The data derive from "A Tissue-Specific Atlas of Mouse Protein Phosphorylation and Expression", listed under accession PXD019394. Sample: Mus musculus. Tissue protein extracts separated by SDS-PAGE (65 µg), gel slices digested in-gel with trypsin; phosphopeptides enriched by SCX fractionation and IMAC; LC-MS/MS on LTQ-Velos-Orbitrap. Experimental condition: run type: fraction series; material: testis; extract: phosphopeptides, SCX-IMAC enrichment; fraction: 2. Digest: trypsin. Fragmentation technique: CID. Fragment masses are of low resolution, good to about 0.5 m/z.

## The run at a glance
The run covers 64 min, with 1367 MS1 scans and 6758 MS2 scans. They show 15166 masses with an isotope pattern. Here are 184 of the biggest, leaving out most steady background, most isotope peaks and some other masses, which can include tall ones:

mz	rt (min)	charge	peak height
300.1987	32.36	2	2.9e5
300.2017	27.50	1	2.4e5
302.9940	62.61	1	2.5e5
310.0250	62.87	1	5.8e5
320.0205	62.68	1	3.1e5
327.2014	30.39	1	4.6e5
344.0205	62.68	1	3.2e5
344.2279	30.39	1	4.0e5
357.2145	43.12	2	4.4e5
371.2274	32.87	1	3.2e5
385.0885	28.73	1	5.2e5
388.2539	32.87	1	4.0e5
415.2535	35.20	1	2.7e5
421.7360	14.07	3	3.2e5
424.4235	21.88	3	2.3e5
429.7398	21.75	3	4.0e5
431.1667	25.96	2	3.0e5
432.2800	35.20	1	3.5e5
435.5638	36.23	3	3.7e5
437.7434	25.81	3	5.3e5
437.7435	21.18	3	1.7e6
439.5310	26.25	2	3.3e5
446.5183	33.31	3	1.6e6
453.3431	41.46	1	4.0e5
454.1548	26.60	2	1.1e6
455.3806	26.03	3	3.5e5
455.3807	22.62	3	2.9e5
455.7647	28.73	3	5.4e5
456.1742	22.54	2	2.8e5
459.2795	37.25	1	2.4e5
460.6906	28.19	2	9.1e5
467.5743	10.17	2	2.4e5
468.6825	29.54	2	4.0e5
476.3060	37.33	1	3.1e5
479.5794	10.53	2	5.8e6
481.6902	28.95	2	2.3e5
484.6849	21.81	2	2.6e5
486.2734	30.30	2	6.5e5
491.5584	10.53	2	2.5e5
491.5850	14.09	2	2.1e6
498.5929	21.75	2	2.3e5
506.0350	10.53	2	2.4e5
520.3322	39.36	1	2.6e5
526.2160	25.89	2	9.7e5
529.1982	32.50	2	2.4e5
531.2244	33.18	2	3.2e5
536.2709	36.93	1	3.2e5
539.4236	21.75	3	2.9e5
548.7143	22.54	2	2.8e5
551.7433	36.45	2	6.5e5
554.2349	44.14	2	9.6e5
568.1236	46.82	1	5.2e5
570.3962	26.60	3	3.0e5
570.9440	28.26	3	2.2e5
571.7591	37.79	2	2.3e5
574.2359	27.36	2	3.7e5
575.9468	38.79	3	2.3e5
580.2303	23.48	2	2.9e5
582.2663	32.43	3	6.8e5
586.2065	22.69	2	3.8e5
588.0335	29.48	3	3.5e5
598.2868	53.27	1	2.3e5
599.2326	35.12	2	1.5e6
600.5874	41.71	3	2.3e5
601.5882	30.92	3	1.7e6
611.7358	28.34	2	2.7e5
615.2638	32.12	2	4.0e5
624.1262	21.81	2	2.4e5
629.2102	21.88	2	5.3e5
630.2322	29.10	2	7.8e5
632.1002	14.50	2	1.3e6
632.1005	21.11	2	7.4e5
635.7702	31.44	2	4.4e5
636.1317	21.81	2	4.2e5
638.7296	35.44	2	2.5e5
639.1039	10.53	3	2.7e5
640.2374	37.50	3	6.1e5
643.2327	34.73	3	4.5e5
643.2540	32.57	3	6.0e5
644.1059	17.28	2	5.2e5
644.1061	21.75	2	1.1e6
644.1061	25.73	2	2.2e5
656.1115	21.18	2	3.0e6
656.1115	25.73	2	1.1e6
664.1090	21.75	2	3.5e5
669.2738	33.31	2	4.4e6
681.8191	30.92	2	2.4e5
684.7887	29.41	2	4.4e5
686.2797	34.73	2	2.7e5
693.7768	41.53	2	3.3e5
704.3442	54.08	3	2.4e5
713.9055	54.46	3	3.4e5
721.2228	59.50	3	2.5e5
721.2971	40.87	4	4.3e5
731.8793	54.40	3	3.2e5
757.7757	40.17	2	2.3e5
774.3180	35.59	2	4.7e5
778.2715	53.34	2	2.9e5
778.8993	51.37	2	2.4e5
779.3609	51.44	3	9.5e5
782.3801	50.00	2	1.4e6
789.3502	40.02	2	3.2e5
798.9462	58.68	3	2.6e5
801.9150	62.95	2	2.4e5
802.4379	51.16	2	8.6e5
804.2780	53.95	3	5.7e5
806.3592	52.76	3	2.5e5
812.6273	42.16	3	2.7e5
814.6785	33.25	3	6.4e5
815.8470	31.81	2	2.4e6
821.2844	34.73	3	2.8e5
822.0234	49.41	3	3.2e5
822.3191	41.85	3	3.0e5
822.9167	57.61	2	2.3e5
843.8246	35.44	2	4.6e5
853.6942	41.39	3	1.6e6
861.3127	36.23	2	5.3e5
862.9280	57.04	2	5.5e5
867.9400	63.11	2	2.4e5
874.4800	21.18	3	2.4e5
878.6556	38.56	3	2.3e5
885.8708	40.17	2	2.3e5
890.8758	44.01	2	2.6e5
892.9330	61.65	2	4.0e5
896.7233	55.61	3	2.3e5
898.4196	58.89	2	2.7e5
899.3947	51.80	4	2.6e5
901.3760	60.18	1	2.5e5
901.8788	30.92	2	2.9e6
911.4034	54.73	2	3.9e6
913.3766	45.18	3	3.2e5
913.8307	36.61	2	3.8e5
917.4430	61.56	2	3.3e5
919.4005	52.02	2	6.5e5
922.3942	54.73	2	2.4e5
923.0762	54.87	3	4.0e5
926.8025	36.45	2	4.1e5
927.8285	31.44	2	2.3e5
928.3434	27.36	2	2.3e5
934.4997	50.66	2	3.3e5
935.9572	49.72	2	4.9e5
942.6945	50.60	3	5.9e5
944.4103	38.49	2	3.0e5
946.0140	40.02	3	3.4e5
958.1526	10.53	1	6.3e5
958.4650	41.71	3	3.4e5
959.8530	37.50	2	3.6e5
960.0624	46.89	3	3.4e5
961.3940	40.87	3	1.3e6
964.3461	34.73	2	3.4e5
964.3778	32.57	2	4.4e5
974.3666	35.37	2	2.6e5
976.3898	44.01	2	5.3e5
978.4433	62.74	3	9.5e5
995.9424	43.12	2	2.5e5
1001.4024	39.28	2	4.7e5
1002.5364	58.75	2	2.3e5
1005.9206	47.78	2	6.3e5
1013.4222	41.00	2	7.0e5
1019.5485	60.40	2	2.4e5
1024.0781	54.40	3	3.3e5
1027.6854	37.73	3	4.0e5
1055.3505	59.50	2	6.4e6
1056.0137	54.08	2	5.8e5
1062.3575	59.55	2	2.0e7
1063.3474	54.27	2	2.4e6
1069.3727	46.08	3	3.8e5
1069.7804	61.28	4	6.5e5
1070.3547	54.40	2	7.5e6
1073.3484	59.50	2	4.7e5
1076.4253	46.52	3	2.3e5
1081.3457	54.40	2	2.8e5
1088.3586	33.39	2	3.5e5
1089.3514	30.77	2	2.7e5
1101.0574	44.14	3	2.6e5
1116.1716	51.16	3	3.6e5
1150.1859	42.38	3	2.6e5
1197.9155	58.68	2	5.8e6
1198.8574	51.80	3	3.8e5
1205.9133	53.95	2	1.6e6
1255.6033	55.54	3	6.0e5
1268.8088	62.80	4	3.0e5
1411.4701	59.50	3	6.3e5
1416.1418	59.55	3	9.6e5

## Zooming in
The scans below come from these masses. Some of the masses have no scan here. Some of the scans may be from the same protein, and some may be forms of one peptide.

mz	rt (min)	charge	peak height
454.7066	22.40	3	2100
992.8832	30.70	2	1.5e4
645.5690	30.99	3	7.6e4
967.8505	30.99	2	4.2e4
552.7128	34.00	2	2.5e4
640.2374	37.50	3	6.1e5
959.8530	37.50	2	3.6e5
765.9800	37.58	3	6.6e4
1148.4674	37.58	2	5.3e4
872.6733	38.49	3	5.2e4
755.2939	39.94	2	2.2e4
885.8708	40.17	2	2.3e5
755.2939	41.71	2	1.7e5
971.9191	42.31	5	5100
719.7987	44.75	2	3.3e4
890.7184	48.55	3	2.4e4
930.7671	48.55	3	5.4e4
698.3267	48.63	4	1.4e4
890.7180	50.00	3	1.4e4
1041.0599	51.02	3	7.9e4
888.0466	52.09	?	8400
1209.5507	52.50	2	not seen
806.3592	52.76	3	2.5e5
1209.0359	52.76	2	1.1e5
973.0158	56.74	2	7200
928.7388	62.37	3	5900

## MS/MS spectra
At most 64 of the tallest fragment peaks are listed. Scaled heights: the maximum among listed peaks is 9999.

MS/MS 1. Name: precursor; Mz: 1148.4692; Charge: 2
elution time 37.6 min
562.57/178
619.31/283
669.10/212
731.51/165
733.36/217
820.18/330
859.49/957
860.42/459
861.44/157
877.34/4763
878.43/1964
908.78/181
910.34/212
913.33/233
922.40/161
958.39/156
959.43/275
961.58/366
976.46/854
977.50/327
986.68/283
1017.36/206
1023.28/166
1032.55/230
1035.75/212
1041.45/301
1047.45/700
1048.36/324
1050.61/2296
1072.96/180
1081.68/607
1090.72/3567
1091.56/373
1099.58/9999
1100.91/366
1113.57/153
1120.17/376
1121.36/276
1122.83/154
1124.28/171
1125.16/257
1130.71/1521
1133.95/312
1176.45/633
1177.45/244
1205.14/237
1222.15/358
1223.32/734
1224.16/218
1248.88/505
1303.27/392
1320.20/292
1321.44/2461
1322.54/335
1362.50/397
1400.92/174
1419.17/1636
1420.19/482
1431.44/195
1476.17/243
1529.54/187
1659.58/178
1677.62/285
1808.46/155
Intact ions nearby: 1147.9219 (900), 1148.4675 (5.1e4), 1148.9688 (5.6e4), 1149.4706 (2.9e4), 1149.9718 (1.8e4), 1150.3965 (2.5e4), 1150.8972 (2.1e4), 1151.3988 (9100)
Assignments:
- 619.31: y(6)
- 733.36: y(7)
- 820.18: y(8)
- 877.34: y(9)
- 976.46: y(10)
- 1047.45: y(11)
- 1176.45: y(12)
- 1362.50: y(14)
- 913.33: y(17)^2+
- 1120.17: b(9)
- 1320.20: b(11)
- 1677.62: b(15)
- 958.39: y(10)-H2O
- 959.43: y(10)-NH3
- 669.10: b(6)-H3PO4
- 1303.27: b(11)-NH3
- 1321.44: b(12)-H3PO4
- 1099.58: prec-H3PO4^2+
- 878.43: y(9) iso1
- 977.50: y(10) iso1
- 1048.36: y(11) iso1
- 1121.36: b(9) iso1
- 1177.45: y(12) iso1
- 1322.54: b(12)-H3PO4 iso1
Leading candidate: LLEDS[+79.9663]ES[+79.9663]GEEAVGSNGSSLQK
Assignment confidence: near certain
Source protein: Pre-mRNA-splicing factor ATP-dependent RNA helicase DHX16 (Dhx16, Q921Y1)

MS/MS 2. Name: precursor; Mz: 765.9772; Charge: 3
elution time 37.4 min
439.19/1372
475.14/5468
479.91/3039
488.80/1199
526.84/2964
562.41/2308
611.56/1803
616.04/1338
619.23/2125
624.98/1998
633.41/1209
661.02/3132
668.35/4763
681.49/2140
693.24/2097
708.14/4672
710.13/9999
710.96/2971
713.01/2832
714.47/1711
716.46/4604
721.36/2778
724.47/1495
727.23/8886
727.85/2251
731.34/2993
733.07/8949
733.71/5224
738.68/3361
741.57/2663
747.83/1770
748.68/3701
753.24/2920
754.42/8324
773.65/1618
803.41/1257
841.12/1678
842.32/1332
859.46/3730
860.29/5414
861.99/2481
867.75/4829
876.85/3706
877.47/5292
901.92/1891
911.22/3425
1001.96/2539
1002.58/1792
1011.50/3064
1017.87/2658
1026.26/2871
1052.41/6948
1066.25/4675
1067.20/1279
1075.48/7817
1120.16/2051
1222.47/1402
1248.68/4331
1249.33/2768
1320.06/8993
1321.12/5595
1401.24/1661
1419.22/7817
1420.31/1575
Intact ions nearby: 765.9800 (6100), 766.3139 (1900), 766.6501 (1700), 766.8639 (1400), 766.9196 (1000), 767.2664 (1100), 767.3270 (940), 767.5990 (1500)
The same neutral mass as scan 1, in a different charge state and at about the same time. Shared peaks include that scan's b(9), b(11), y(6) and y(9).
Assignments:
- 475.14: y(4)
- 619.23: y(6)
- 877.47: y(9)
- 439.19: y(9)^2+
- 488.80: y(10)^2+
- 681.49: y(14)^2+
- 1120.16: b(9)
- 1249.33: b(10)
- 624.98: b(10)^2+
- 1320.06: b(11)
- 1419.22: b(12)
- 710.13: b(12)^2+
- 738.68: b(13)^2+
- 867.75: b(16)^2+
- 911.22: b(17)^2+
- 1011.50: b(19)^2+
- 1075.48: b(20)^2+
- 616.04: b(10)-H2O^2+
- 611.56: b(11)-H3PO4^2+
- 1401.24: b(12)-H2O
- 1066.25: b(20)-H2O^2+
- 661.02: b(11)^2+ or b(12)-H3PO4^2+
- 1026.26: b(20)-H3PO4^2+ or y(19)-H2O^2+
- 733.71: prec-H3PO4^3+
- 1321.12: b(11) iso1
- 1420.31: b(12) iso1
Leading candidate: LLEDS[+79.9663]ES[+79.9663]GEEAVGSNGSSLQK
Assignment confidence: very likely
Source protein: Pre-mRNA-splicing factor ATP-dependent RNA helicase DHX16 (Dhx16, Q921Y1)

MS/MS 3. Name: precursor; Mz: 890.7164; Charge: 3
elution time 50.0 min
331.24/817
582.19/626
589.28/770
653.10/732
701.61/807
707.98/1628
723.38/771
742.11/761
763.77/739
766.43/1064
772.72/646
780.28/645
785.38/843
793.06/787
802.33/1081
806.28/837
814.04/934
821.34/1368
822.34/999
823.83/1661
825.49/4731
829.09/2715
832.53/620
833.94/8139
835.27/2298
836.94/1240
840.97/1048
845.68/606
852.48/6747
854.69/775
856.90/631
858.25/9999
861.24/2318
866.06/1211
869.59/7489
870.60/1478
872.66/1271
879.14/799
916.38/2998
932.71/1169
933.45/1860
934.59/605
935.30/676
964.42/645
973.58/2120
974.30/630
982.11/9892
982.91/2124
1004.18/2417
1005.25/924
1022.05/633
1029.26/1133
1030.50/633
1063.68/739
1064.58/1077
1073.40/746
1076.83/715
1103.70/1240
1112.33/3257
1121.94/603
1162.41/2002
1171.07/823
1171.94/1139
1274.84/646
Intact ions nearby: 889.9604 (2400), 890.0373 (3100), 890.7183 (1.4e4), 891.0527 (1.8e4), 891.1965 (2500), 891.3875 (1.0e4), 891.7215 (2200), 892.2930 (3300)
Assignments:
- 331.24: y(3)
- 802.33: y(8)
- 916.38: y(9)
- 1029.26: y(10)
- 653.10: y(12)^2+
- 701.61: y(13)^2+
- 833.94: y(15)^2+
- 869.59: y(16)^2+
- 982.11: y(18)^2+
- 1112.33: y(20)^2+
- 707.98: b(5)
- 1004.18: b(8)
- 821.34: b(13)^2+
- 772.72: b(13)-H3PO4^2+
- 1121.94: b(20)-H3PO4^2+
- 1073.40: a(9)
- 829.09: b(14)-H3PO4^2+ or y(22)-H2O^3+
- 835.27: b(7)-H3PO4 or y(22)^3+
- 858.25: prec-H3PO4^3+
- 1005.25: b(8) iso1
Leading candidate: S[+79.9663]LS[+79.9663]PYPKAPS[+79.9663]PEFLNGNNSVVGR
Assignment confidence: likely
Could also be: SLS[+79.9663]PY[+79.9663]PKAPS[+79.9663]PEFLNGNNSVVGR, long shot
Too few site-determining ions to place the modification firmly.
Source protein: Synaptonemal complex protein 2 (Sycp2, Q9CUU3)

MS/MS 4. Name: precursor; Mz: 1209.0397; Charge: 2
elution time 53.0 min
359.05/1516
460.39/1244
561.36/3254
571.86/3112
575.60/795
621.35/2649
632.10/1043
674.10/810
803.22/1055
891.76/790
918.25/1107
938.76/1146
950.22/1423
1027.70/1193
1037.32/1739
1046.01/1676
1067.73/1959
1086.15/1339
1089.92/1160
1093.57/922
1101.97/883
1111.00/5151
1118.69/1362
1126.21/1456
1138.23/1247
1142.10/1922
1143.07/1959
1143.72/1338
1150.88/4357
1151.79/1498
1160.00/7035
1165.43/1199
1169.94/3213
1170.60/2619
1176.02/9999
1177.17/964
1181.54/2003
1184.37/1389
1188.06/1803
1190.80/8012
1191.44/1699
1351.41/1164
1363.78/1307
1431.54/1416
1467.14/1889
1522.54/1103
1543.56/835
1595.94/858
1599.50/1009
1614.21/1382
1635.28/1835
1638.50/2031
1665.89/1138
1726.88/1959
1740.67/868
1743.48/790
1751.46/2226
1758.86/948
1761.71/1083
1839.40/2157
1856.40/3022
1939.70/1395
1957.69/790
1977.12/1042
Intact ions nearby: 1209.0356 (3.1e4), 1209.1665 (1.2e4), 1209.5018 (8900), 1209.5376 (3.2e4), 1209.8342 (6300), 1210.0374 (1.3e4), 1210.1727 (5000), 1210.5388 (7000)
Assignments:
- 359.05: y(3)
- 561.36: y(5)
- 674.10: y(6)
- 803.22: y(7)
- 918.25: y(8)
- 1467.14: y(12)
- 1638.50: y(14)
- 1751.46: y(15)
- 950.22: b(9)
- 1037.32: b(10)
- 1614.21: b(14)
- 1743.48: b(15)
- 1856.40: b(16)
- 1957.69: b(17)
- 891.76: y(16)-H3PO4^2+
- 1839.40: b(16)-NH3
- 1939.70: b(17)-H2O
- 1046.01: y(18)^2+ or y(9)
- 1160.00: prec-H3PO4^2+
Leading candidate: LVNPLELGNSS[+79.9663]S[+79.9663]QDEITTPSR
Assignment confidence: toss-up
Could also be: LVNPLELGNS[+79.9663]SS[+79.9663]QDEITTPSR, long shot; LVNPLELGNS[+79.9663]S[+79.9663]SQDEITTPSR, long shot
Too few site-determining ions to place the modification firmly.
Source protein: Synaptonemal complex protein 2 (Sycp2, Q9CUU3)

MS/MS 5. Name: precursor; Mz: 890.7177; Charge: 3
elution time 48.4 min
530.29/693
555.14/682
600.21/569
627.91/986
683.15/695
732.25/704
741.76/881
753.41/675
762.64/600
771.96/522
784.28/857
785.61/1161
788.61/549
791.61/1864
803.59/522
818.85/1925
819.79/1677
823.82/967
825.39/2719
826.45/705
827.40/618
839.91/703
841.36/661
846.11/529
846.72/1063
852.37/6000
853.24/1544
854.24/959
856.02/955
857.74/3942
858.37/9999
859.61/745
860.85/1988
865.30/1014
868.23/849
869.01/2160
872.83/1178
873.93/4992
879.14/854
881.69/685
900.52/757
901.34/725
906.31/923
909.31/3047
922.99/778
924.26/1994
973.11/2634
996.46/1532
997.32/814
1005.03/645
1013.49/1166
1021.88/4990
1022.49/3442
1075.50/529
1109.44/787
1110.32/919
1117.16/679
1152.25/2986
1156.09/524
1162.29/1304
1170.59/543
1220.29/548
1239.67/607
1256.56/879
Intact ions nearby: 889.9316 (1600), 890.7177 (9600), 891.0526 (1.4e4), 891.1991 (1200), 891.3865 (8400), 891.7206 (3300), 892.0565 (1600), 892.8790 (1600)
Assignments:
- 996.46: y(9)
- 1109.44: y(10)
- 1256.56: y(11)
- 741.76: y(13)^2+
- 873.93: y(15)^2+
- 909.31: y(16)^2+
- 1021.88: y(18)^2+
- 1152.25: y(20)^2+
- 924.26: b(8)
- 784.28: y(8)-H3PO4
- 530.29: b(5)-H3PO4
- 906.31: b(8)-H2O
- 732.25: b(13)-H3PO4^2+
- 846.11: b(15)-H3PO4^2+
- 825.39: y(7) or y(14)^2+
- 973.11: y(18)-H3PO4^2+ or y(17)^2+
- 858.37: prec-H3PO4^3+
- 997.32: y(9) iso1
Leading candidate: SLS[+79.9663]PYPKAPS[+79.9663]PEFLNGNNS[+79.9663]VVGR
Assignment confidence: likely
Could also be: S[+79.9663]LSPYPKAPS[+79.9663]PEFLNGNNS[+79.9663]VVGR, long shot
Too few site-determining ions to place the modification firmly.
Source protein: Synaptonemal complex protein 2 (Sycp2, Q9CUU3)

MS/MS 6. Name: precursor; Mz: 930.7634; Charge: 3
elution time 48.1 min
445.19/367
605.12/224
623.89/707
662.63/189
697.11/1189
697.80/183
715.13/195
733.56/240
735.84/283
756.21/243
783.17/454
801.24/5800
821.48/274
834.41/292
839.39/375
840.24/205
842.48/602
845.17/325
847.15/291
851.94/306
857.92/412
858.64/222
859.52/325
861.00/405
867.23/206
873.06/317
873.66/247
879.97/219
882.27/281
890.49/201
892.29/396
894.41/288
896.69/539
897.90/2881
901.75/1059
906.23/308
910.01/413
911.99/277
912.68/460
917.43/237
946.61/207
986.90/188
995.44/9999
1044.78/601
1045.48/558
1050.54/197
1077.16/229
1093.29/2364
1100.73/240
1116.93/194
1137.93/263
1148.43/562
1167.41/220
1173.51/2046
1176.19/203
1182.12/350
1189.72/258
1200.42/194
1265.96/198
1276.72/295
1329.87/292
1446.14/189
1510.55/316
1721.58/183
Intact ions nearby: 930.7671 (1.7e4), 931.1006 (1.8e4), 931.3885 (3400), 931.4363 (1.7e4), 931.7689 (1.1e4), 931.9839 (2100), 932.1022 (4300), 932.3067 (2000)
Assignments:
- 842.48: y(8)
- 623.89: y(12)^2+
- 839.39: y(15)^2+
- 896.69: y(16)^2+
- 995.44: y(18)^2+
- 1093.29: y(20)^2+
- 1173.51: y(21)^2+
- 445.19: b(4)
- 605.12: b(5)
- 801.24: b(7)
- 897.90: y(17)-H3PO4^2+
- 946.61: y(18)-H3PO4^2+
Leading candidate: ESEVC[+57.0215]PVPTNS[+79.9663]PS[+79.9663]PPPLPPPPPLPK
Assignment confidence: very likely
Source protein: Zinc finger and BTB domain containing 21 (Zbtb21, E9Q444)

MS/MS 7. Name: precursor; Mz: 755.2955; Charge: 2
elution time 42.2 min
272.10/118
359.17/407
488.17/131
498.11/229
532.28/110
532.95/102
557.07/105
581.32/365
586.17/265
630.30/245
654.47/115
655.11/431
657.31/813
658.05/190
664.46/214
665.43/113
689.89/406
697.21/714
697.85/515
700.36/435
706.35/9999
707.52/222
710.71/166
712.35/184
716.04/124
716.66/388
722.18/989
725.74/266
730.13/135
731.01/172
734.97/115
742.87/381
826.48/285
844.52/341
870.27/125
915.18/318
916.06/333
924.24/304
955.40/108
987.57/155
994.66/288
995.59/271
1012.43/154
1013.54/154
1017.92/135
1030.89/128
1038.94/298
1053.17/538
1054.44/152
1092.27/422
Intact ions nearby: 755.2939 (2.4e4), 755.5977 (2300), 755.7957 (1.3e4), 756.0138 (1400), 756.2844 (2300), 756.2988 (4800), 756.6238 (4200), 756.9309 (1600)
Assignments:
- 359.17: y(3)
- 700.36: y(6)
- 924.24: y(8)
- 630.30: y(11)^2+
- 586.17: b(5)
- 826.48: y(8)-H3PO4
- 994.66: y(10)-H3PO4
- 581.32: y(11)-H3PO4^2+
- 488.17: b(5)-H3PO4
- 655.11: b(6)-H3PO4
- 712.35: b(7)-H3PO4
- 706.35: prec-H3PO4^2+
Leading candidate: SYS[+79.9663]PAS[+79.9663]GPPFSPR
Assignment confidence: very likely
Source protein: Synaptonemal complex protein 2 (Sycp2, Q9CUU3)

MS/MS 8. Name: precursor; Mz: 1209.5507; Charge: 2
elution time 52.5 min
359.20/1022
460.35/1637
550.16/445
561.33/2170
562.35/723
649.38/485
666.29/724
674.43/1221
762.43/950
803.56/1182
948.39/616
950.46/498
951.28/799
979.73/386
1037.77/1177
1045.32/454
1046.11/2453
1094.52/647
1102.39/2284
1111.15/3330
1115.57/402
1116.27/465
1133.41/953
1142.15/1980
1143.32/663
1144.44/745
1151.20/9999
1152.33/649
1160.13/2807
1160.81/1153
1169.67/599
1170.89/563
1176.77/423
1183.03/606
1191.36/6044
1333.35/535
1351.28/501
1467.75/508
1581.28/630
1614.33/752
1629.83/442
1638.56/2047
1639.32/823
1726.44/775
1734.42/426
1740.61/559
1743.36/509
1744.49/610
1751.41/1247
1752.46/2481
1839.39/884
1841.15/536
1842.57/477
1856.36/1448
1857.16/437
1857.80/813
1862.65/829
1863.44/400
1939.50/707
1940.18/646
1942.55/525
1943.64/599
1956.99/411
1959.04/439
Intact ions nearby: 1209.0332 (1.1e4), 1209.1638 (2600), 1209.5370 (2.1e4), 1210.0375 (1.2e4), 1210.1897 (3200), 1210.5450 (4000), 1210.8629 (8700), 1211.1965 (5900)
Assignments:
- 359.20: y(3)
- 460.35: y(4)
- 561.33: y(5)
- 674.43: y(6)
- 803.56: y(7)
- 1467.75: y(12)
- 1638.56: y(14)
- 1751.41: y(15)
- 1046.11: y(18)^2+
- 666.29: b(6)
- 950.46: b(9)
- 1037.77: b(10)
- 1115.57: y(10)-H3PO4
- 1862.65: y(16)-H2O
- 948.39: y(17)-H3PO4^2+
- 649.38: b(6)-NH3
- 762.43: b(7)-NH3
- 1160.13: prec-H3PO4^2+
- 562.35: y(5) iso1
Leading candidate: LVNPLELGNSS[+79.9663]S[+79.9663]QDEITTPSR isolated at M+1
Assignment confidence: toss-up
Could also be: LVNPLELGNS[+79.9663]S[+79.9663]SQDEITTPSR isolated at M+1, long shot; LVNPLELGNS[+79.9663]SS[+79.9663]QDEITTPSR isolated at M+1, long shot
Too few site-determining ions to place the modification firmly.
Source protein: Synaptonemal complex protein 2 (Sycp2, Q9CUU3)

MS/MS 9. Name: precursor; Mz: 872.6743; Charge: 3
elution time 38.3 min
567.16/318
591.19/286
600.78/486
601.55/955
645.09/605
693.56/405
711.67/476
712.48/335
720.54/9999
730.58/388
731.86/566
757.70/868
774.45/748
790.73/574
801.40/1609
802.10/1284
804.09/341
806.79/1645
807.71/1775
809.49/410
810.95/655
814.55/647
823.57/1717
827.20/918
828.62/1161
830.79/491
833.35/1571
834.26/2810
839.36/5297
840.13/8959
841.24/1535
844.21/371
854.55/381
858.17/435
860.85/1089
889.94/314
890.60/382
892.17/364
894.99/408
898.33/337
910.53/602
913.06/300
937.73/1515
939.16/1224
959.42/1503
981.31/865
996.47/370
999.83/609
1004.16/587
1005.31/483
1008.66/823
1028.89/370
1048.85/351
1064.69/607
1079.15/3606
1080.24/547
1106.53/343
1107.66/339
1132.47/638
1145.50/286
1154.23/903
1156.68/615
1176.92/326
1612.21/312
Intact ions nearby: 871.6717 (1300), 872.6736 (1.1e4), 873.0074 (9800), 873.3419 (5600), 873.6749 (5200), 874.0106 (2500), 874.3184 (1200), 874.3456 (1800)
Assignments:
- 601.55: y(5)
- 1132.47: y(9)
- 720.54: y(12)^2+
- 839.36: y(14)^2+
- 937.73: y(16)^2+
- 1156.68: y(19)^2+
- 939.16: b(7)
- 806.79: b(13)^2+
- 1008.66: b(16)^2+
- 645.09: b(5)-H3PO4
- 898.33: b(8)-H3PO4
- 1079.15: b(9)-H3PO4
- 693.56: b(12)-H3PO4^2+
- 757.70: b(13)-H3PO4^2+
- 894.99: b(15)-H3PO4^2+
- 959.42: b(16)-H3PO4^2+
- 1064.69: b(18)-H3PO4^2+
- 802.10: y(13)-H2O^2+ or y(13)-NH3^2+
- 1080.24: b(9)-H3PO4 iso1
Leading candidate: S[+79.9663]HPC[+57.0215]T[+79.9663]PVGT[+79.9663]PPLQNC[+57.0215]EPIESR
Assignment confidence: very likely
Source protein: EF-hand calcium-binding domain-containing protein 6 (Efcab6, Q6P1E8)

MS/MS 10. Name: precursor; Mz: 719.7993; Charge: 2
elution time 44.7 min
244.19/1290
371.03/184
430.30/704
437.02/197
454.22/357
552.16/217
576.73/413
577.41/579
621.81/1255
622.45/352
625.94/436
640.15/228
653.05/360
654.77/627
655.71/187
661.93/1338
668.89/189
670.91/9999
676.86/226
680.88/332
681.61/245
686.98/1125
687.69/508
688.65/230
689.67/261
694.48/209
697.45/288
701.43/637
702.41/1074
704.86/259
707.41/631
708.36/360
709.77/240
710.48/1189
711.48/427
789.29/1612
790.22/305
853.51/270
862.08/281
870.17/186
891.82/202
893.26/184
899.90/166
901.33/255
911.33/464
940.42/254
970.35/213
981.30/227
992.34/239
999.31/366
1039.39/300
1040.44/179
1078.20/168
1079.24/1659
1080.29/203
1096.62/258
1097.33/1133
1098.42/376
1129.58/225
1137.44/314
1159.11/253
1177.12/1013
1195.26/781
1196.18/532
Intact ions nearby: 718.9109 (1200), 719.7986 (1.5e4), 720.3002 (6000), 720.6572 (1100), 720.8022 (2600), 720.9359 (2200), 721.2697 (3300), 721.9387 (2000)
Assignments:
- 244.19: y(2)
- 430.30: y(4)
- 577.41: y(5)
- 789.29: y(7)
- 970.35: y(8)
- 1137.44: y(9)
- 625.94: y(10)^2+
- 1039.39: y(9)-H3PO4
- 371.03: b(4)-H3PO4
- 552.16: b(5)-H3PO4
- 911.33: b(8)-H3PO4
- 1097.33: b(10)-H3PO4
- 670.91: prec-H3PO4^2+
- 710.48: prec-H2O^2+
- 790.22: y(7) iso1
- 1040.44: y(9)-H3PO4 iso1
- 1098.42: b(10)-H3PO4 iso1
Leading candidate: TSLS[+79.9663]T[+79.9663]PDFSVPK
Assignment confidence: near certain
Source protein: Synaptonemal complex protein 2 (Sycp2, Q9CUU3)

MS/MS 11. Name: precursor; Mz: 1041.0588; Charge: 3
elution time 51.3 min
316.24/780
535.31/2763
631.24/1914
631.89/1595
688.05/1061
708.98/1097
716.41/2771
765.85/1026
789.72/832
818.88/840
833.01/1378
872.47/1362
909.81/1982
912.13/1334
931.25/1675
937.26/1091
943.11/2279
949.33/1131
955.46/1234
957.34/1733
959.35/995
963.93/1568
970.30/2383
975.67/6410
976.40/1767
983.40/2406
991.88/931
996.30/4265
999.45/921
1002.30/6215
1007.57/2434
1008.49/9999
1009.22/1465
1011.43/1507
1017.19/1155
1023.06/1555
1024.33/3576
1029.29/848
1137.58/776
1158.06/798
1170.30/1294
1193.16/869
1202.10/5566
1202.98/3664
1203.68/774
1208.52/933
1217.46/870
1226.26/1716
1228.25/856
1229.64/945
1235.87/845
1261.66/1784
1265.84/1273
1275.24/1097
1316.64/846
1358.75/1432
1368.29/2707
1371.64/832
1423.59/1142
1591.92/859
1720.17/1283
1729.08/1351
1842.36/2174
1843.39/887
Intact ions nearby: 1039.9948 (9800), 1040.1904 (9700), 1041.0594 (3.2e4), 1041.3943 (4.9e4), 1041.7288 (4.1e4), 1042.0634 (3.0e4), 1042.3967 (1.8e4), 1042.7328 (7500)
Assignments:
- 535.31: y(5)
- 1261.66: y(11)
- 688.05: y(12)^2+
- 765.85: y(13)^2+
- 909.81: y(16)^2+
- 1217.46: y(20)^2+
- 1275.24: y(21)^2+
- 1368.29: y(22)^2+
- 955.46: y(23)^3+
- 931.25: b(14)^2+
- 1208.52: y(20)-H2O^2+
- 1226.26: y(21)-H3PO4^2+
- 1423.59: y(23)-H2O^2+
- 970.30: b(15)-H2O^2+
- 631.24: y(11)^2+ or y(6)-NH3
- 1008.49: prec-H3PO4^3+
Leading candidate: EQEWDS[+79.9663]S[+79.9663]S[+79.9663]DGTERLPEEEEIGPFSK
Assignment confidence: toss-up
Could also be: EQEWDS[+79.9663]SS[+79.9663]DGT[+79.9663]ERLPEEEEIGPFSK, long shot; EQEWDS[+79.9663]S[+79.9663]SDGT[+79.9663]ERLPEEEEIGPFSK, long shot; EQEWDSS[+79.9663]S[+79.9663]DGT[+79.9663]ERLPEEEEIGPFSK, long shot
Too few site-determining ions to place the modification firmly.
Source protein: Transcriptional regulator ATRX (Atrx, Q61687)

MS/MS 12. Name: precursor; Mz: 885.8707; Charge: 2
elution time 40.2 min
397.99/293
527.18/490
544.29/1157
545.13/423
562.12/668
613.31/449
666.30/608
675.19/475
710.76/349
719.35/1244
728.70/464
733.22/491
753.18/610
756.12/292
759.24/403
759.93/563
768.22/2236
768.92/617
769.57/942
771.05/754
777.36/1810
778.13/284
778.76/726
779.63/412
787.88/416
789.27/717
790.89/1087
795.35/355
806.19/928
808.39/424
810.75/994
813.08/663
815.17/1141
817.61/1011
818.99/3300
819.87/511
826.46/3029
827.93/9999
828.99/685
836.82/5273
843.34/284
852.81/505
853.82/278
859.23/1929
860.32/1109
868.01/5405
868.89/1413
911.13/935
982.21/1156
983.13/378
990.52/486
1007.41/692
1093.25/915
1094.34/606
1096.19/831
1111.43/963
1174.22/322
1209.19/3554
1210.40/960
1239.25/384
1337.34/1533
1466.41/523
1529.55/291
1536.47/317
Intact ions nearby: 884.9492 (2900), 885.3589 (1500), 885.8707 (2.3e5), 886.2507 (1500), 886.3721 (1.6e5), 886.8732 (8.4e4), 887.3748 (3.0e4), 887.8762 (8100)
Assignments:
- 562.12: y(5)
- 675.19: y(6)
- 789.27: y(7)
- 1007.41: y(9)
- 1529.55: y(13)
- 911.13: b(7)
- 982.21: b(8)
- 1096.19: b(9)
- 1209.19: b(10)
- 1337.34: b(11)
- 1466.41: b(12)
- 790.89: b(13)^2+
- 826.46: b(14)^2+
- 771.05: y(7)-H2O
- 843.34: y(8)-NH3
- 666.30: b(6)-H3PO4
- 813.08: b(7)-H3PO4
- 1111.43: b(10)-H3PO4
- 1239.25: b(11)-H3PO4
- 777.36: b(14)-H3PO4^2+
- 836.82: prec-H3PO4^2+
- 983.13: b(8) iso1
Leading candidate: LKS[+79.9663]S[+79.9663]TSFANIQENAT
Assignment confidence: long shot
Could also be: LKSS[+79.9663]TS[+79.9663]FANIQENAT, long shot; LKS[+79.9663]ST[+79.9663]SFANIQENAT, long shot; LKSS[+79.9663]T[+79.9663]SFANIQENAT, long shot
Too few site-determining ions to place the modification firmly.
Source protein: Osteopetrosis-associated transmembrane protein 1 (Ostm1, Q8BGT0), if the peptide is right

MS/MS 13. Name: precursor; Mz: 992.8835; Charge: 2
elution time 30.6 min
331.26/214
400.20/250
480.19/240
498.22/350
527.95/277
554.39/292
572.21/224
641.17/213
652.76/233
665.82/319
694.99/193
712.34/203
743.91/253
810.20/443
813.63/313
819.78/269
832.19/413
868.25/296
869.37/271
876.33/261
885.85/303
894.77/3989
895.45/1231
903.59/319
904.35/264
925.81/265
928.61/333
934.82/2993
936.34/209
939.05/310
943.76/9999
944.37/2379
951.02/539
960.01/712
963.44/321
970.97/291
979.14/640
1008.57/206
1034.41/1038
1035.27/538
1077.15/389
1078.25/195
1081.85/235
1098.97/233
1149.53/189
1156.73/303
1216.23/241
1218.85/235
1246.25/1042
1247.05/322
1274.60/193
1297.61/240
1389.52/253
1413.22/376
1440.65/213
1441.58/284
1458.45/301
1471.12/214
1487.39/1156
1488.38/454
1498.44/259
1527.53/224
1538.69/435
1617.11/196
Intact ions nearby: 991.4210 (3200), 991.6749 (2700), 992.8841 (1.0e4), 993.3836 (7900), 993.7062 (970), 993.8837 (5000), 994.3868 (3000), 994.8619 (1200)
Assignments:
- 498.22: y(4)
- 810.20: y(7)
- 1034.41: y(9)
- 1246.25: y(11)
- 1413.22: y(12)
- 572.21: b(5)
- 951.02: b(8)
- 1487.39: b(13)
- 400.20: y(4)-H3PO4
- 712.34: y(7)-H3PO4
- 936.34: y(9)-H3PO4
- 1527.53: y(14)-H3PO4
- 641.17: b(6)-H3PO4
- 1077.15: b(10)-H3PO4
- 1389.52: b(13)-H3PO4
- 943.76: prec-H3PO4^2+
- 1035.27: y(9) iso1
- 1078.25: b(10)-H3PO4 iso1
- 1247.05: y(11) iso1
- 1488.38: b(13) iso1
Leading candidate: TEEVLS[+79.9663]PDGS[+79.9663]PSKS[+79.9663]PSK
Assignment confidence: very likely
Source protein: Gamma-adducin (Add3, Q9QYB5)

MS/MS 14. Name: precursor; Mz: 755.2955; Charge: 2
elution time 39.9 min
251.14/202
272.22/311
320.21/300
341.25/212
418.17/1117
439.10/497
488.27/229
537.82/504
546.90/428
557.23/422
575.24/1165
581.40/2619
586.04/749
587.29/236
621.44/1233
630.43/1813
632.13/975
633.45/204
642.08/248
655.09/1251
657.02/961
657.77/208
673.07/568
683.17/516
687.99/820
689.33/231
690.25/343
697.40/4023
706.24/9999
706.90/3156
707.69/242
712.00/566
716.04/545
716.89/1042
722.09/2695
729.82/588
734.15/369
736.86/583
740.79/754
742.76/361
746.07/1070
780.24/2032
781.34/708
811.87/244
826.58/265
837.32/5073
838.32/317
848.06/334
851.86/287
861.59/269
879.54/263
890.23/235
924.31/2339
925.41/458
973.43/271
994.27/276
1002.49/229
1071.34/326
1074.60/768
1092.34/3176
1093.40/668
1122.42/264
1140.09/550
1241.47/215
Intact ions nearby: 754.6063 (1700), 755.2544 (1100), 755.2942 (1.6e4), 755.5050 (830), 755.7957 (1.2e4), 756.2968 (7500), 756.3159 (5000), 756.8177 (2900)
Assignments:
- 272.22: y(2)
- 439.10: y(3)
- 683.17: y(5)
- 780.24: y(6)
- 837.32: y(7)
- 1092.34: y(10)
- 630.43: y(11)^2+
- 251.14: b(2)
- 418.17: b(3)
- 673.07: b(6)
- 1071.34: b(10)
- 341.25: y(3)-H3PO4
- 994.27: y(10)-H3PO4
- 1241.47: y(11)-H2O
- 581.40: y(11)-H3PO4^2+
- 621.44: y(11)-H2O^2+
- 320.21: b(3)-H3PO4
- 575.24: b(6)-H3PO4
- 655.09: b(6)-H2O
- 632.13: b(7)-H3PO4
- 973.43: b(10)-H3PO4
- 924.31: y(8) or b(9)
- 706.24: prec-H3PO4^2+
- 746.07: prec-H2O^2+
- 781.34: y(6) iso1
- 838.32: y(7) iso1
- 1093.40: y(10) iso1
Leading candidate: SYS[+79.9663]PASGPPFS[+79.9663]PR
Assignment confidence: near certain
Source protein: Synaptonemal complex protein 2 (Sycp2, Q9CUU3)

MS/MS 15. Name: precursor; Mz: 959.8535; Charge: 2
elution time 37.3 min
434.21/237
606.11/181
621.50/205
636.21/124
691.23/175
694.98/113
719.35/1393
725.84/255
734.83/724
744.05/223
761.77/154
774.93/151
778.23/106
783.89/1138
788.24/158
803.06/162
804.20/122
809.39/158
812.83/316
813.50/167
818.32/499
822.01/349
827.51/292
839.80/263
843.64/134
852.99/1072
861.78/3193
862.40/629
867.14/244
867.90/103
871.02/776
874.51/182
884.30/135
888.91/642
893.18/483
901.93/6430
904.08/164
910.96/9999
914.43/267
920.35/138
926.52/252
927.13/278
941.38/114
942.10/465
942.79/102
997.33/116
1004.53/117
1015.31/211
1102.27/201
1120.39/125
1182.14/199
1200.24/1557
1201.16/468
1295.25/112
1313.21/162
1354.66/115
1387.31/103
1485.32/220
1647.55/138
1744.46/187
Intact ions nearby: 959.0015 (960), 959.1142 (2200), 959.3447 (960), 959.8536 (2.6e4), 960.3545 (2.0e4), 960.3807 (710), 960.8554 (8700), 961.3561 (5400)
Assignments:
- 434.21: y(3)
- 1200.24: y(9)
- 783.89: y(12)^2+
- 719.35: b(6)
- 1485.32: b(12)
- 1102.27: y(9)-H3PO4
- 818.32: y(13)-H3PO4^2+
- 621.50: b(6)-H3PO4
- 910.96: prec-H3PO4^2+
- 1201.16: y(9) iso1
Leading candidate: GQS[+79.9663]PRIS[+79.9663]ETS[+79.9663]AMC[+57.0215]VR
Assignment confidence: likely
Could also be: GQS[+79.9663]PRIS[+79.9663]ET[+79.9663]SAMC[+57.0215]VR, long shot
Too few site-determining ions to place the modification firmly.
Source protein: Synaptonemal complex protein 2 (Sycp2, Q9CUU3)

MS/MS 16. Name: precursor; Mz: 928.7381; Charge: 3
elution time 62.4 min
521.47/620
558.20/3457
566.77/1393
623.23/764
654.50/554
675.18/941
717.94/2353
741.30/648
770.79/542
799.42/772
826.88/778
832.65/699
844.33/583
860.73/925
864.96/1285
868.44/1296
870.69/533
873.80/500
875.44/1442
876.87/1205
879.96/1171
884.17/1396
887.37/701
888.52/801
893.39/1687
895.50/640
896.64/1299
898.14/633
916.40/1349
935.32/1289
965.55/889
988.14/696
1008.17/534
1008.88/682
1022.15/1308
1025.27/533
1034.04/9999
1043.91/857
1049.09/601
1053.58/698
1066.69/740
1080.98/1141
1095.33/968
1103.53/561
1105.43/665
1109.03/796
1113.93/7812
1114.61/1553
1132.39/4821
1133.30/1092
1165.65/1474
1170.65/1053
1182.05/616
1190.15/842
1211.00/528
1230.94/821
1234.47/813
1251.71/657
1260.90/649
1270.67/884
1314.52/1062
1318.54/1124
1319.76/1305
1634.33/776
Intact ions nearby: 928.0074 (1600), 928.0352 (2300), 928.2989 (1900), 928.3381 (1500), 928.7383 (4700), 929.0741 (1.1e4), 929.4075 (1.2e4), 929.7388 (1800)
Assignments: none made
Leading candidate: unassigned

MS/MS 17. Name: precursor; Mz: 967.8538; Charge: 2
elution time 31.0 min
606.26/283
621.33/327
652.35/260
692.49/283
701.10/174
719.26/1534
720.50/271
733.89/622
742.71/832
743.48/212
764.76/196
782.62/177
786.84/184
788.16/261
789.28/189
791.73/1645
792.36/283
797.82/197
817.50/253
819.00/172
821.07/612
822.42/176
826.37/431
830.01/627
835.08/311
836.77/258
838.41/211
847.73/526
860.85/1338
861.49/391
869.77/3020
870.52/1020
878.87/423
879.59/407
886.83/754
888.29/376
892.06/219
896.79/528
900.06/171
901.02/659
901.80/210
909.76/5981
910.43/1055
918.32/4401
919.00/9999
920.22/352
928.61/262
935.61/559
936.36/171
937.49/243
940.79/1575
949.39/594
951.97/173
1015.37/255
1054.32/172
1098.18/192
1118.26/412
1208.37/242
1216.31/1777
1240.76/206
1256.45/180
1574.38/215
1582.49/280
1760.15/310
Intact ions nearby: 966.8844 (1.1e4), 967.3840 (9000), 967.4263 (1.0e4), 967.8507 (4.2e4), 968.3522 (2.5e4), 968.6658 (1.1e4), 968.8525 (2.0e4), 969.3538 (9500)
Assignments:
- 652.35: y(5)
- 1216.31: y(9)
- 1582.49: y(12)
- 791.73: y(12)^2+
- 606.26: b(5)
- 719.26: b(6)
- 1015.37: b(8)
- 822.42: y(7)-H3PO4
- 1118.26: y(9)-H3PO4
- 826.37: y(13)-H3PO4^2+
- 621.33: b(6)-H3PO4
- 788.16: b(7)-H3PO4
- 1256.45: b(11)-H3PO4
- 919.00: prec-H3PO4^2+
Leading candidate: GQS[+79.9663]PRIS[+79.9663]ETS[+79.9663]AM[+15.9949]C[+57.0215]VR
Assignment confidence: toss-up
Could also be: GQS[+79.9663]PRIS[+79.9663]ET[+79.9663]SAM[+15.9949]C[+57.0215]VR, long shot
Too few site-determining ions to place the modification firmly.
Source protein: Synaptonemal complex protein 2 (Sycp2, Q9CUU3)

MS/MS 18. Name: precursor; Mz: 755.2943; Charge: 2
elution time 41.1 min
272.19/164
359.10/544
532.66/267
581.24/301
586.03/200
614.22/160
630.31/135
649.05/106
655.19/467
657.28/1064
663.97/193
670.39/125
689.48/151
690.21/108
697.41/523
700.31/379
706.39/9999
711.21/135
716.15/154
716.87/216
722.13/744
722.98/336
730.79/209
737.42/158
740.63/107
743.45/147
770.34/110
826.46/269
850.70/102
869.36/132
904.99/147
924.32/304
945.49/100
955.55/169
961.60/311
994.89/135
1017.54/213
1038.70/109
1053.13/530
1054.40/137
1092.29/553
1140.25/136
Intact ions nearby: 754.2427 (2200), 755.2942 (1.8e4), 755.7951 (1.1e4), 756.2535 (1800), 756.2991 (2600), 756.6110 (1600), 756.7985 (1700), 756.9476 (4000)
Same precursor as scan 7. Shared peaks include scan 7's y(3), y(6) and y(8).
Assignments:
- 359.10: y(3)
- 700.31: y(6)
- 924.32: y(8)
- 1092.29: y(10)
- 826.46: y(8)-H3PO4
- 581.24: y(11)-H3PO4^2+
- 655.19: b(6)-H3PO4
- 1053.13: b(10)-H3PO4
- 706.39: prec-H3PO4^2+
Leading candidate: SYS[+79.9663]PAS[+79.9663]GPPFSPR
Assignment confidence: very likely
Source protein: Synaptonemal complex protein 2 (Sycp2, Q9CUU3)

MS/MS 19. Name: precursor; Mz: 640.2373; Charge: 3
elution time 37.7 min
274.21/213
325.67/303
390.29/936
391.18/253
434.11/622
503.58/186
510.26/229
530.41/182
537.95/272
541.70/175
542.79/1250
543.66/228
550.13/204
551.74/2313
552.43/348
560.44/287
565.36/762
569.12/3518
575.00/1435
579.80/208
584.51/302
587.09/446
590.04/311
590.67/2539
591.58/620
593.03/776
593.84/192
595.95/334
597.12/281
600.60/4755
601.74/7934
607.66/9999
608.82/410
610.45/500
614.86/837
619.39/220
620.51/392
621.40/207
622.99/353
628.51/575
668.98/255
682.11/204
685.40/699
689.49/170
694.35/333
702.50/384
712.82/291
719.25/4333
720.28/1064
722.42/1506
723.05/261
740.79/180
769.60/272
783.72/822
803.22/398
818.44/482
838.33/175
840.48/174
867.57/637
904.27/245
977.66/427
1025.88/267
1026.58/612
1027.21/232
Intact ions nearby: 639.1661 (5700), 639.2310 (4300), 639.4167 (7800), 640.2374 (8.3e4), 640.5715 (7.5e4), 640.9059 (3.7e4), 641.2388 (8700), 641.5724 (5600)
Assignments:
- 274.21: y(2)
- 434.11: y(3)
- 803.22: y(6)
- 904.27: y(7)
- 600.60: y(9)^2+
- 783.72: y(12)^2+
- 719.25: b(6)
- 551.74: y(9)-H3PO4^2+
- 818.44: y(13)-H3PO4^2+
- 694.35: b(12)-H3PO4^2+
- 607.66: prec-H3PO4^3+
- 720.28: b(6) iso1
Leading candidate: GQS[+79.9663]PRIS[+79.9663]ETS[+79.9663]AMC[+57.0215]VR
Assignment confidence: toss-up
Could also be: GQS[+79.9663]PRIS[+79.9663]ET[+79.9663]SAMC[+57.0215]VR, long shot; GQS[+79.9663]PRISET[+79.9663]S[+79.9663]AMC[+57.0215]VR, long shot
Too few site-determining ions to place the modification firmly.
Source protein: Synaptonemal complex protein 2 (Sycp2, Q9CUU3)

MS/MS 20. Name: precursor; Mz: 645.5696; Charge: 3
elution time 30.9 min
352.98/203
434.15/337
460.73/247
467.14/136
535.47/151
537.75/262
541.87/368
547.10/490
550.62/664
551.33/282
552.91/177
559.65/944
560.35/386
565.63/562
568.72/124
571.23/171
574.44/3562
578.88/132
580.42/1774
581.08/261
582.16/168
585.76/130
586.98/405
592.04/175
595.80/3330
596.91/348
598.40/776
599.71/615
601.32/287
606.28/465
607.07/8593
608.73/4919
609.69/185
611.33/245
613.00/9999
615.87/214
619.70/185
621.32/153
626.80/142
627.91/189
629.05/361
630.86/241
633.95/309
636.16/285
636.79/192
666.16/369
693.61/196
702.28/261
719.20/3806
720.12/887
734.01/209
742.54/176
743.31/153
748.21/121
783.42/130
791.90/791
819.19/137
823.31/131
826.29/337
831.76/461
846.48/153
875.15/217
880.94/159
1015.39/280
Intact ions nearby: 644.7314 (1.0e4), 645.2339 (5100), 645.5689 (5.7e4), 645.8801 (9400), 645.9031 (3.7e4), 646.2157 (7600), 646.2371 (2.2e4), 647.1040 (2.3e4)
Assignments:
- 434.15: y(3)
- 581.08: y(4)
- 460.73: y(7)^2+
- 608.73: y(9)^2+
- 791.90: y(12)^2+
- 352.98: b(3)
- 606.28: b(5)
- 719.20: b(6)
- 1015.39: b(8)
- 559.65: y(9)-H3PO4^2+
- 826.29: y(13)-H3PO4^2+
- 613.00: prec-H3PO4^3+
- 720.12: b(6) iso1
Leading candidate: GQS[+79.9663]PRIS[+79.9663]ETS[+79.9663]AM[+15.9949]C[+57.0215]VR
Assignment confidence: likely
Could also be: GQS[+79.9663]PRIS[+79.9663]ET[+79.9663]SAM[+15.9949]C[+57.0215]VR, long shot; GQS[+79.9663]PRISET[+79.9663]S[+79.9663]AM[+15.9949]C[+57.0215]VR, long shot
Too few site-determining ions to place the modification firmly.
Source protein: Synaptonemal complex protein 2 (Sycp2, Q9CUU3)

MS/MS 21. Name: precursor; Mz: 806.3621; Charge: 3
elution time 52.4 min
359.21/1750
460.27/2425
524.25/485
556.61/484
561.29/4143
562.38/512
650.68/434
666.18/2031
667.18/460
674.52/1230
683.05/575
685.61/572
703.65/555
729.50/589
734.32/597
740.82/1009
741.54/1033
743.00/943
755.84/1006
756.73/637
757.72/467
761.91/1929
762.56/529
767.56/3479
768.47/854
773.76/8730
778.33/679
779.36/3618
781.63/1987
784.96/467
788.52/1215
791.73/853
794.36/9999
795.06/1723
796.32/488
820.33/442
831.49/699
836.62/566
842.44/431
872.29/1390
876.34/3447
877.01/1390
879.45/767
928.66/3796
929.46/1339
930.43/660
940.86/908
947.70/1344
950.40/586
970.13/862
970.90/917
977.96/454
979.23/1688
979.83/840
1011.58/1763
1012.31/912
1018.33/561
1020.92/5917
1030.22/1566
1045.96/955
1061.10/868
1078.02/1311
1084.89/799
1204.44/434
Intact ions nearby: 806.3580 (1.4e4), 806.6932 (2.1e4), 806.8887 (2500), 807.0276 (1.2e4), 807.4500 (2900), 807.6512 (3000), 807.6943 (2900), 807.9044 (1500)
Assignments:
- 359.21: y(3)
- 460.27: y(4)
- 561.29: y(5)
- 674.52: y(6)
- 650.68: y(11)^2+
- 734.32: y(12)^2+
- 791.73: y(13)^2+
- 876.34: y(15)^2+
- 940.86: y(16)^2+
- 1045.96: y(18)^2+
- 779.36: b(7)
- 836.62: b(8)
- 950.40: b(9)
- 1204.44: b(11)
- 872.29: b(15)^2+
- 928.66: b(16)^2+
- 979.23: b(17)^2+
- 1030.22: b(18)^2+
- 741.54: b(13)-H2O^2+
- 1020.92: b(18)-H2O^2+
- 773.76: prec-H3PO4^3+
- 562.38: y(5) iso1
Leading candidate: LVNPLELGNS[+79.9663]SS[+79.9663]QDEITTPSR
Assignment confidence: toss-up
Could also be: LVNPLELGNS[+79.9663]S[+79.9663]SQDEITTPSR, long shot; LVNPLELGNSS[+79.9663]S[+79.9663]QDEITTPSR, long shot
Too few site-determining ions to place the modification firmly.
Source protein: Synaptonemal complex protein 2 (Sycp2, Q9CUU3)

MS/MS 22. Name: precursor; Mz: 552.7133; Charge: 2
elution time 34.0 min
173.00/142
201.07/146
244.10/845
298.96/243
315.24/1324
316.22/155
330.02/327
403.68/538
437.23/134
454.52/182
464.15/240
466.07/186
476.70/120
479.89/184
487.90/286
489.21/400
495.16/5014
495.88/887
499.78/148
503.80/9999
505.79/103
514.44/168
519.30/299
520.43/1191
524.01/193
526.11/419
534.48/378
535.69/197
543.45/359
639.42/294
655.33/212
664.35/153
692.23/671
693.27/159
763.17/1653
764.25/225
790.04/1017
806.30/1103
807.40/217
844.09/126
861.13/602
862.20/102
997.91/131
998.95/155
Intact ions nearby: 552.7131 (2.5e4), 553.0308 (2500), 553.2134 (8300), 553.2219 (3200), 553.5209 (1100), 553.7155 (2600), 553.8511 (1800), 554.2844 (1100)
Assignments:
- 244.10: y(2)
- 315.24: y(3)
- 639.42: y(6)
- 806.30: y(7)
- 403.68: y(7)^2+
- 298.96: b(2)
- 790.04: b(6)
- 861.13: b(7)
- 201.07: b(2)-H3PO4
- 692.23: b(6)-H3PO4
- 763.17: b(7)-H3PO4
- 503.80: prec-H3PO4^2+
- 693.27: b(6)-H3PO4 iso1
- 764.25: b(7)-H3PO4 iso1
- 807.40: y(7) iso1
- 862.20: b(7) iso1
Leading candidate: S[+79.9663]MS[+79.9663]PNLAPK
Assignment confidence: near certain
Source protein: Pre-mRNA cleavage complex 2 protein Pcf11 (Pcf11, G3X9Z4)

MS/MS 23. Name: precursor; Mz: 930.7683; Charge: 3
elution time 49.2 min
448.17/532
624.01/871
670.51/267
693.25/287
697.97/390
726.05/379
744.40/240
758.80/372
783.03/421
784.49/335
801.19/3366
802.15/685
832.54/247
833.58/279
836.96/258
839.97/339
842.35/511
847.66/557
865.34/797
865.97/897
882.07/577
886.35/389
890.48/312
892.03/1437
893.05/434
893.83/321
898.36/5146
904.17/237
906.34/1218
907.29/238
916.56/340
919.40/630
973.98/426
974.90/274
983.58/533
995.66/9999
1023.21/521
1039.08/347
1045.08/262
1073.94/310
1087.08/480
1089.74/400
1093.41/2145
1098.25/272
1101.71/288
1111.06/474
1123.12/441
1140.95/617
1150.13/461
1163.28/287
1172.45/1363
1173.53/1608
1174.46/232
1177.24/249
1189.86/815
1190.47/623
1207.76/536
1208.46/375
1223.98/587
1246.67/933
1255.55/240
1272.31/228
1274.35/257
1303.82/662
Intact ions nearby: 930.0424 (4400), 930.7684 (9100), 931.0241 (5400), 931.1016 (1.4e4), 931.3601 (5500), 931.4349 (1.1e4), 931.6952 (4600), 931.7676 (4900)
The same precursor as scan 6. Shared peaks include that scan's b(7), y(8), y(12)^2+, y(18)^2+, y(20)^2+ and y(21)^2+.
Assignments:
- 842.35: y(8)
- 1246.67: y(12)
- 624.01: y(12)^2+
- 995.66: y(18)^2+
- 1093.41: y(20)^2+
- 1173.53: y(21)^2+
- 801.19: b(7)
- 802.15: b(7) iso1
Leading candidate: ESEVC[+57.0215]PVPTNS[+79.9663]PS[+79.9663]PPPLPPPPPLPK
Assignment confidence: likely
Could also be: ESEVC[+57.0215]PVPT[+79.9663]NS[+79.9663]PSPPPLPPPPPLPK, long shot
Too few site-determining ions to place the modification firmly.
Source protein: Zinc finger and BTB domain containing 21 (Zbtb21, E9Q444)

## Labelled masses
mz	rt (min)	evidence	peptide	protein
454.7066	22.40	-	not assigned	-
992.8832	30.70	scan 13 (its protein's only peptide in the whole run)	TEEVLS[+79.9663]PDGS[+79.9663]PSKS[+79.9663]PSK	Add3 (rests on one peptide)
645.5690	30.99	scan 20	GQS[+79.9663]PRIS[+79.9663]ETS[+79.9663]AM[+15.9949]C[+57.0215]VR (site uncertain)	Sycp2
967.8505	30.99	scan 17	GQS[+79.9663]PRIS[+79.9663]ETS[+79.9663]AM[+15.9949]C[+57.0215]VR (site uncertain)	Sycp2
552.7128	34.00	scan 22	S[+79.9663]MS[+79.9663]PNLAPK	Pcf11
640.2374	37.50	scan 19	GQS[+79.9663]PRIS[+79.9663]ETS[+79.9663]AMC[+57.0215]VR (site uncertain)	Sycp2
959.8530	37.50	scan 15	GQS[+79.9663]PRIS[+79.9663]ETS[+79.9663]AMC[+57.0215]VR (site uncertain)	Sycp2
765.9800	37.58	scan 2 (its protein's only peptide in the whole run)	LLEDS[+79.9663]ES[+79.9663]GEEAVGSNGSSLQK	Dhx16 (rests on one peptide)
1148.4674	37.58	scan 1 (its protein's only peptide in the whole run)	LLEDS[+79.9663]ES[+79.9663]GEEAVGSNGSSLQK	Dhx16 (rests on one peptide)
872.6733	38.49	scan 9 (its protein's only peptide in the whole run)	S[+79.9663]HPC[+57.0215]T[+79.9663]PVGT[+79.9663]PPLQNC[+57.0215]EPIESR	Efcab6 (rests on one peptide)
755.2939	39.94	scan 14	SYS[+79.9663]PASGPPFS[+79.9663]PR	Sycp2
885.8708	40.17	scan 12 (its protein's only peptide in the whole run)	LKS[+79.9663]S[+79.9663]TSFANIQENAT (only a guess)	Ostm1, if the peptide is right (rests on one peptide)
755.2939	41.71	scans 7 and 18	SYS[+79.9663]PAS[+79.9663]GPPFSPR	Sycp2
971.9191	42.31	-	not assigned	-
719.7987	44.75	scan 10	TSLS[+79.9663]T[+79.9663]PDFSVPK	Sycp2
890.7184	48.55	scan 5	SLS[+79.9663]PYPKAPS[+79.9663]PEFLNGNNS[+79.9663]VVGR (site uncertain)	Sycp2
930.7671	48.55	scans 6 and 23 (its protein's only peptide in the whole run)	ESEVC[+57.0215]PVPTNS[+79.9663]PS[+79.9663]PPPLPPPPPLPK	Zbtb21 (rests on one peptide)
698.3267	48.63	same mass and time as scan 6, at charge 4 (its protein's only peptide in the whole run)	ESEVC[+57.0215]PVPTNS[+79.9663]PS[+79.9663]PPPLPPPPPLPK	Zbtb21 (rests on one peptide)
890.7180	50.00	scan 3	S[+79.9663]LS[+79.9663]PYPKAPS[+79.9663]PEFLNGNNSVVGR (site uncertain)	Sycp2
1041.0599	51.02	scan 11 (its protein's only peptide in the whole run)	EQEWDS[+79.9663]S[+79.9663]S[+79.9663]DGTERLPEEEEIGPFSK (site uncertain)	Atrx (rests on one peptide)
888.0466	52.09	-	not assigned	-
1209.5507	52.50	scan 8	LVNPLELGNSS[+79.9663]S[+79.9663]QDEITTPSR isolated at M+1 (site uncertain)	Sycp2
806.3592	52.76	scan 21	LVNPLELGNS[+79.9663]SS[+79.9663]QDEITTPSR (site uncertain)	Sycp2
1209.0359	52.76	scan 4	LVNPLELGNSS[+79.9663]S[+79.9663]QDEITTPSR (site uncertain)	Sycp2
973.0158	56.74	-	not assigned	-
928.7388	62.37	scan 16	not assigned	-

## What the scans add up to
- Scans 3, 4, 5, 7, 8, 10, 14, 15, 17, 18, 19, 20 and 21: 5 peptides of Synaptonemal complex protein 2 (Sycp2, Q9CUU3). These scans cover residues 447-467, 1115-1152, 1154-1166 and 1309-1320 of its 1500 residues.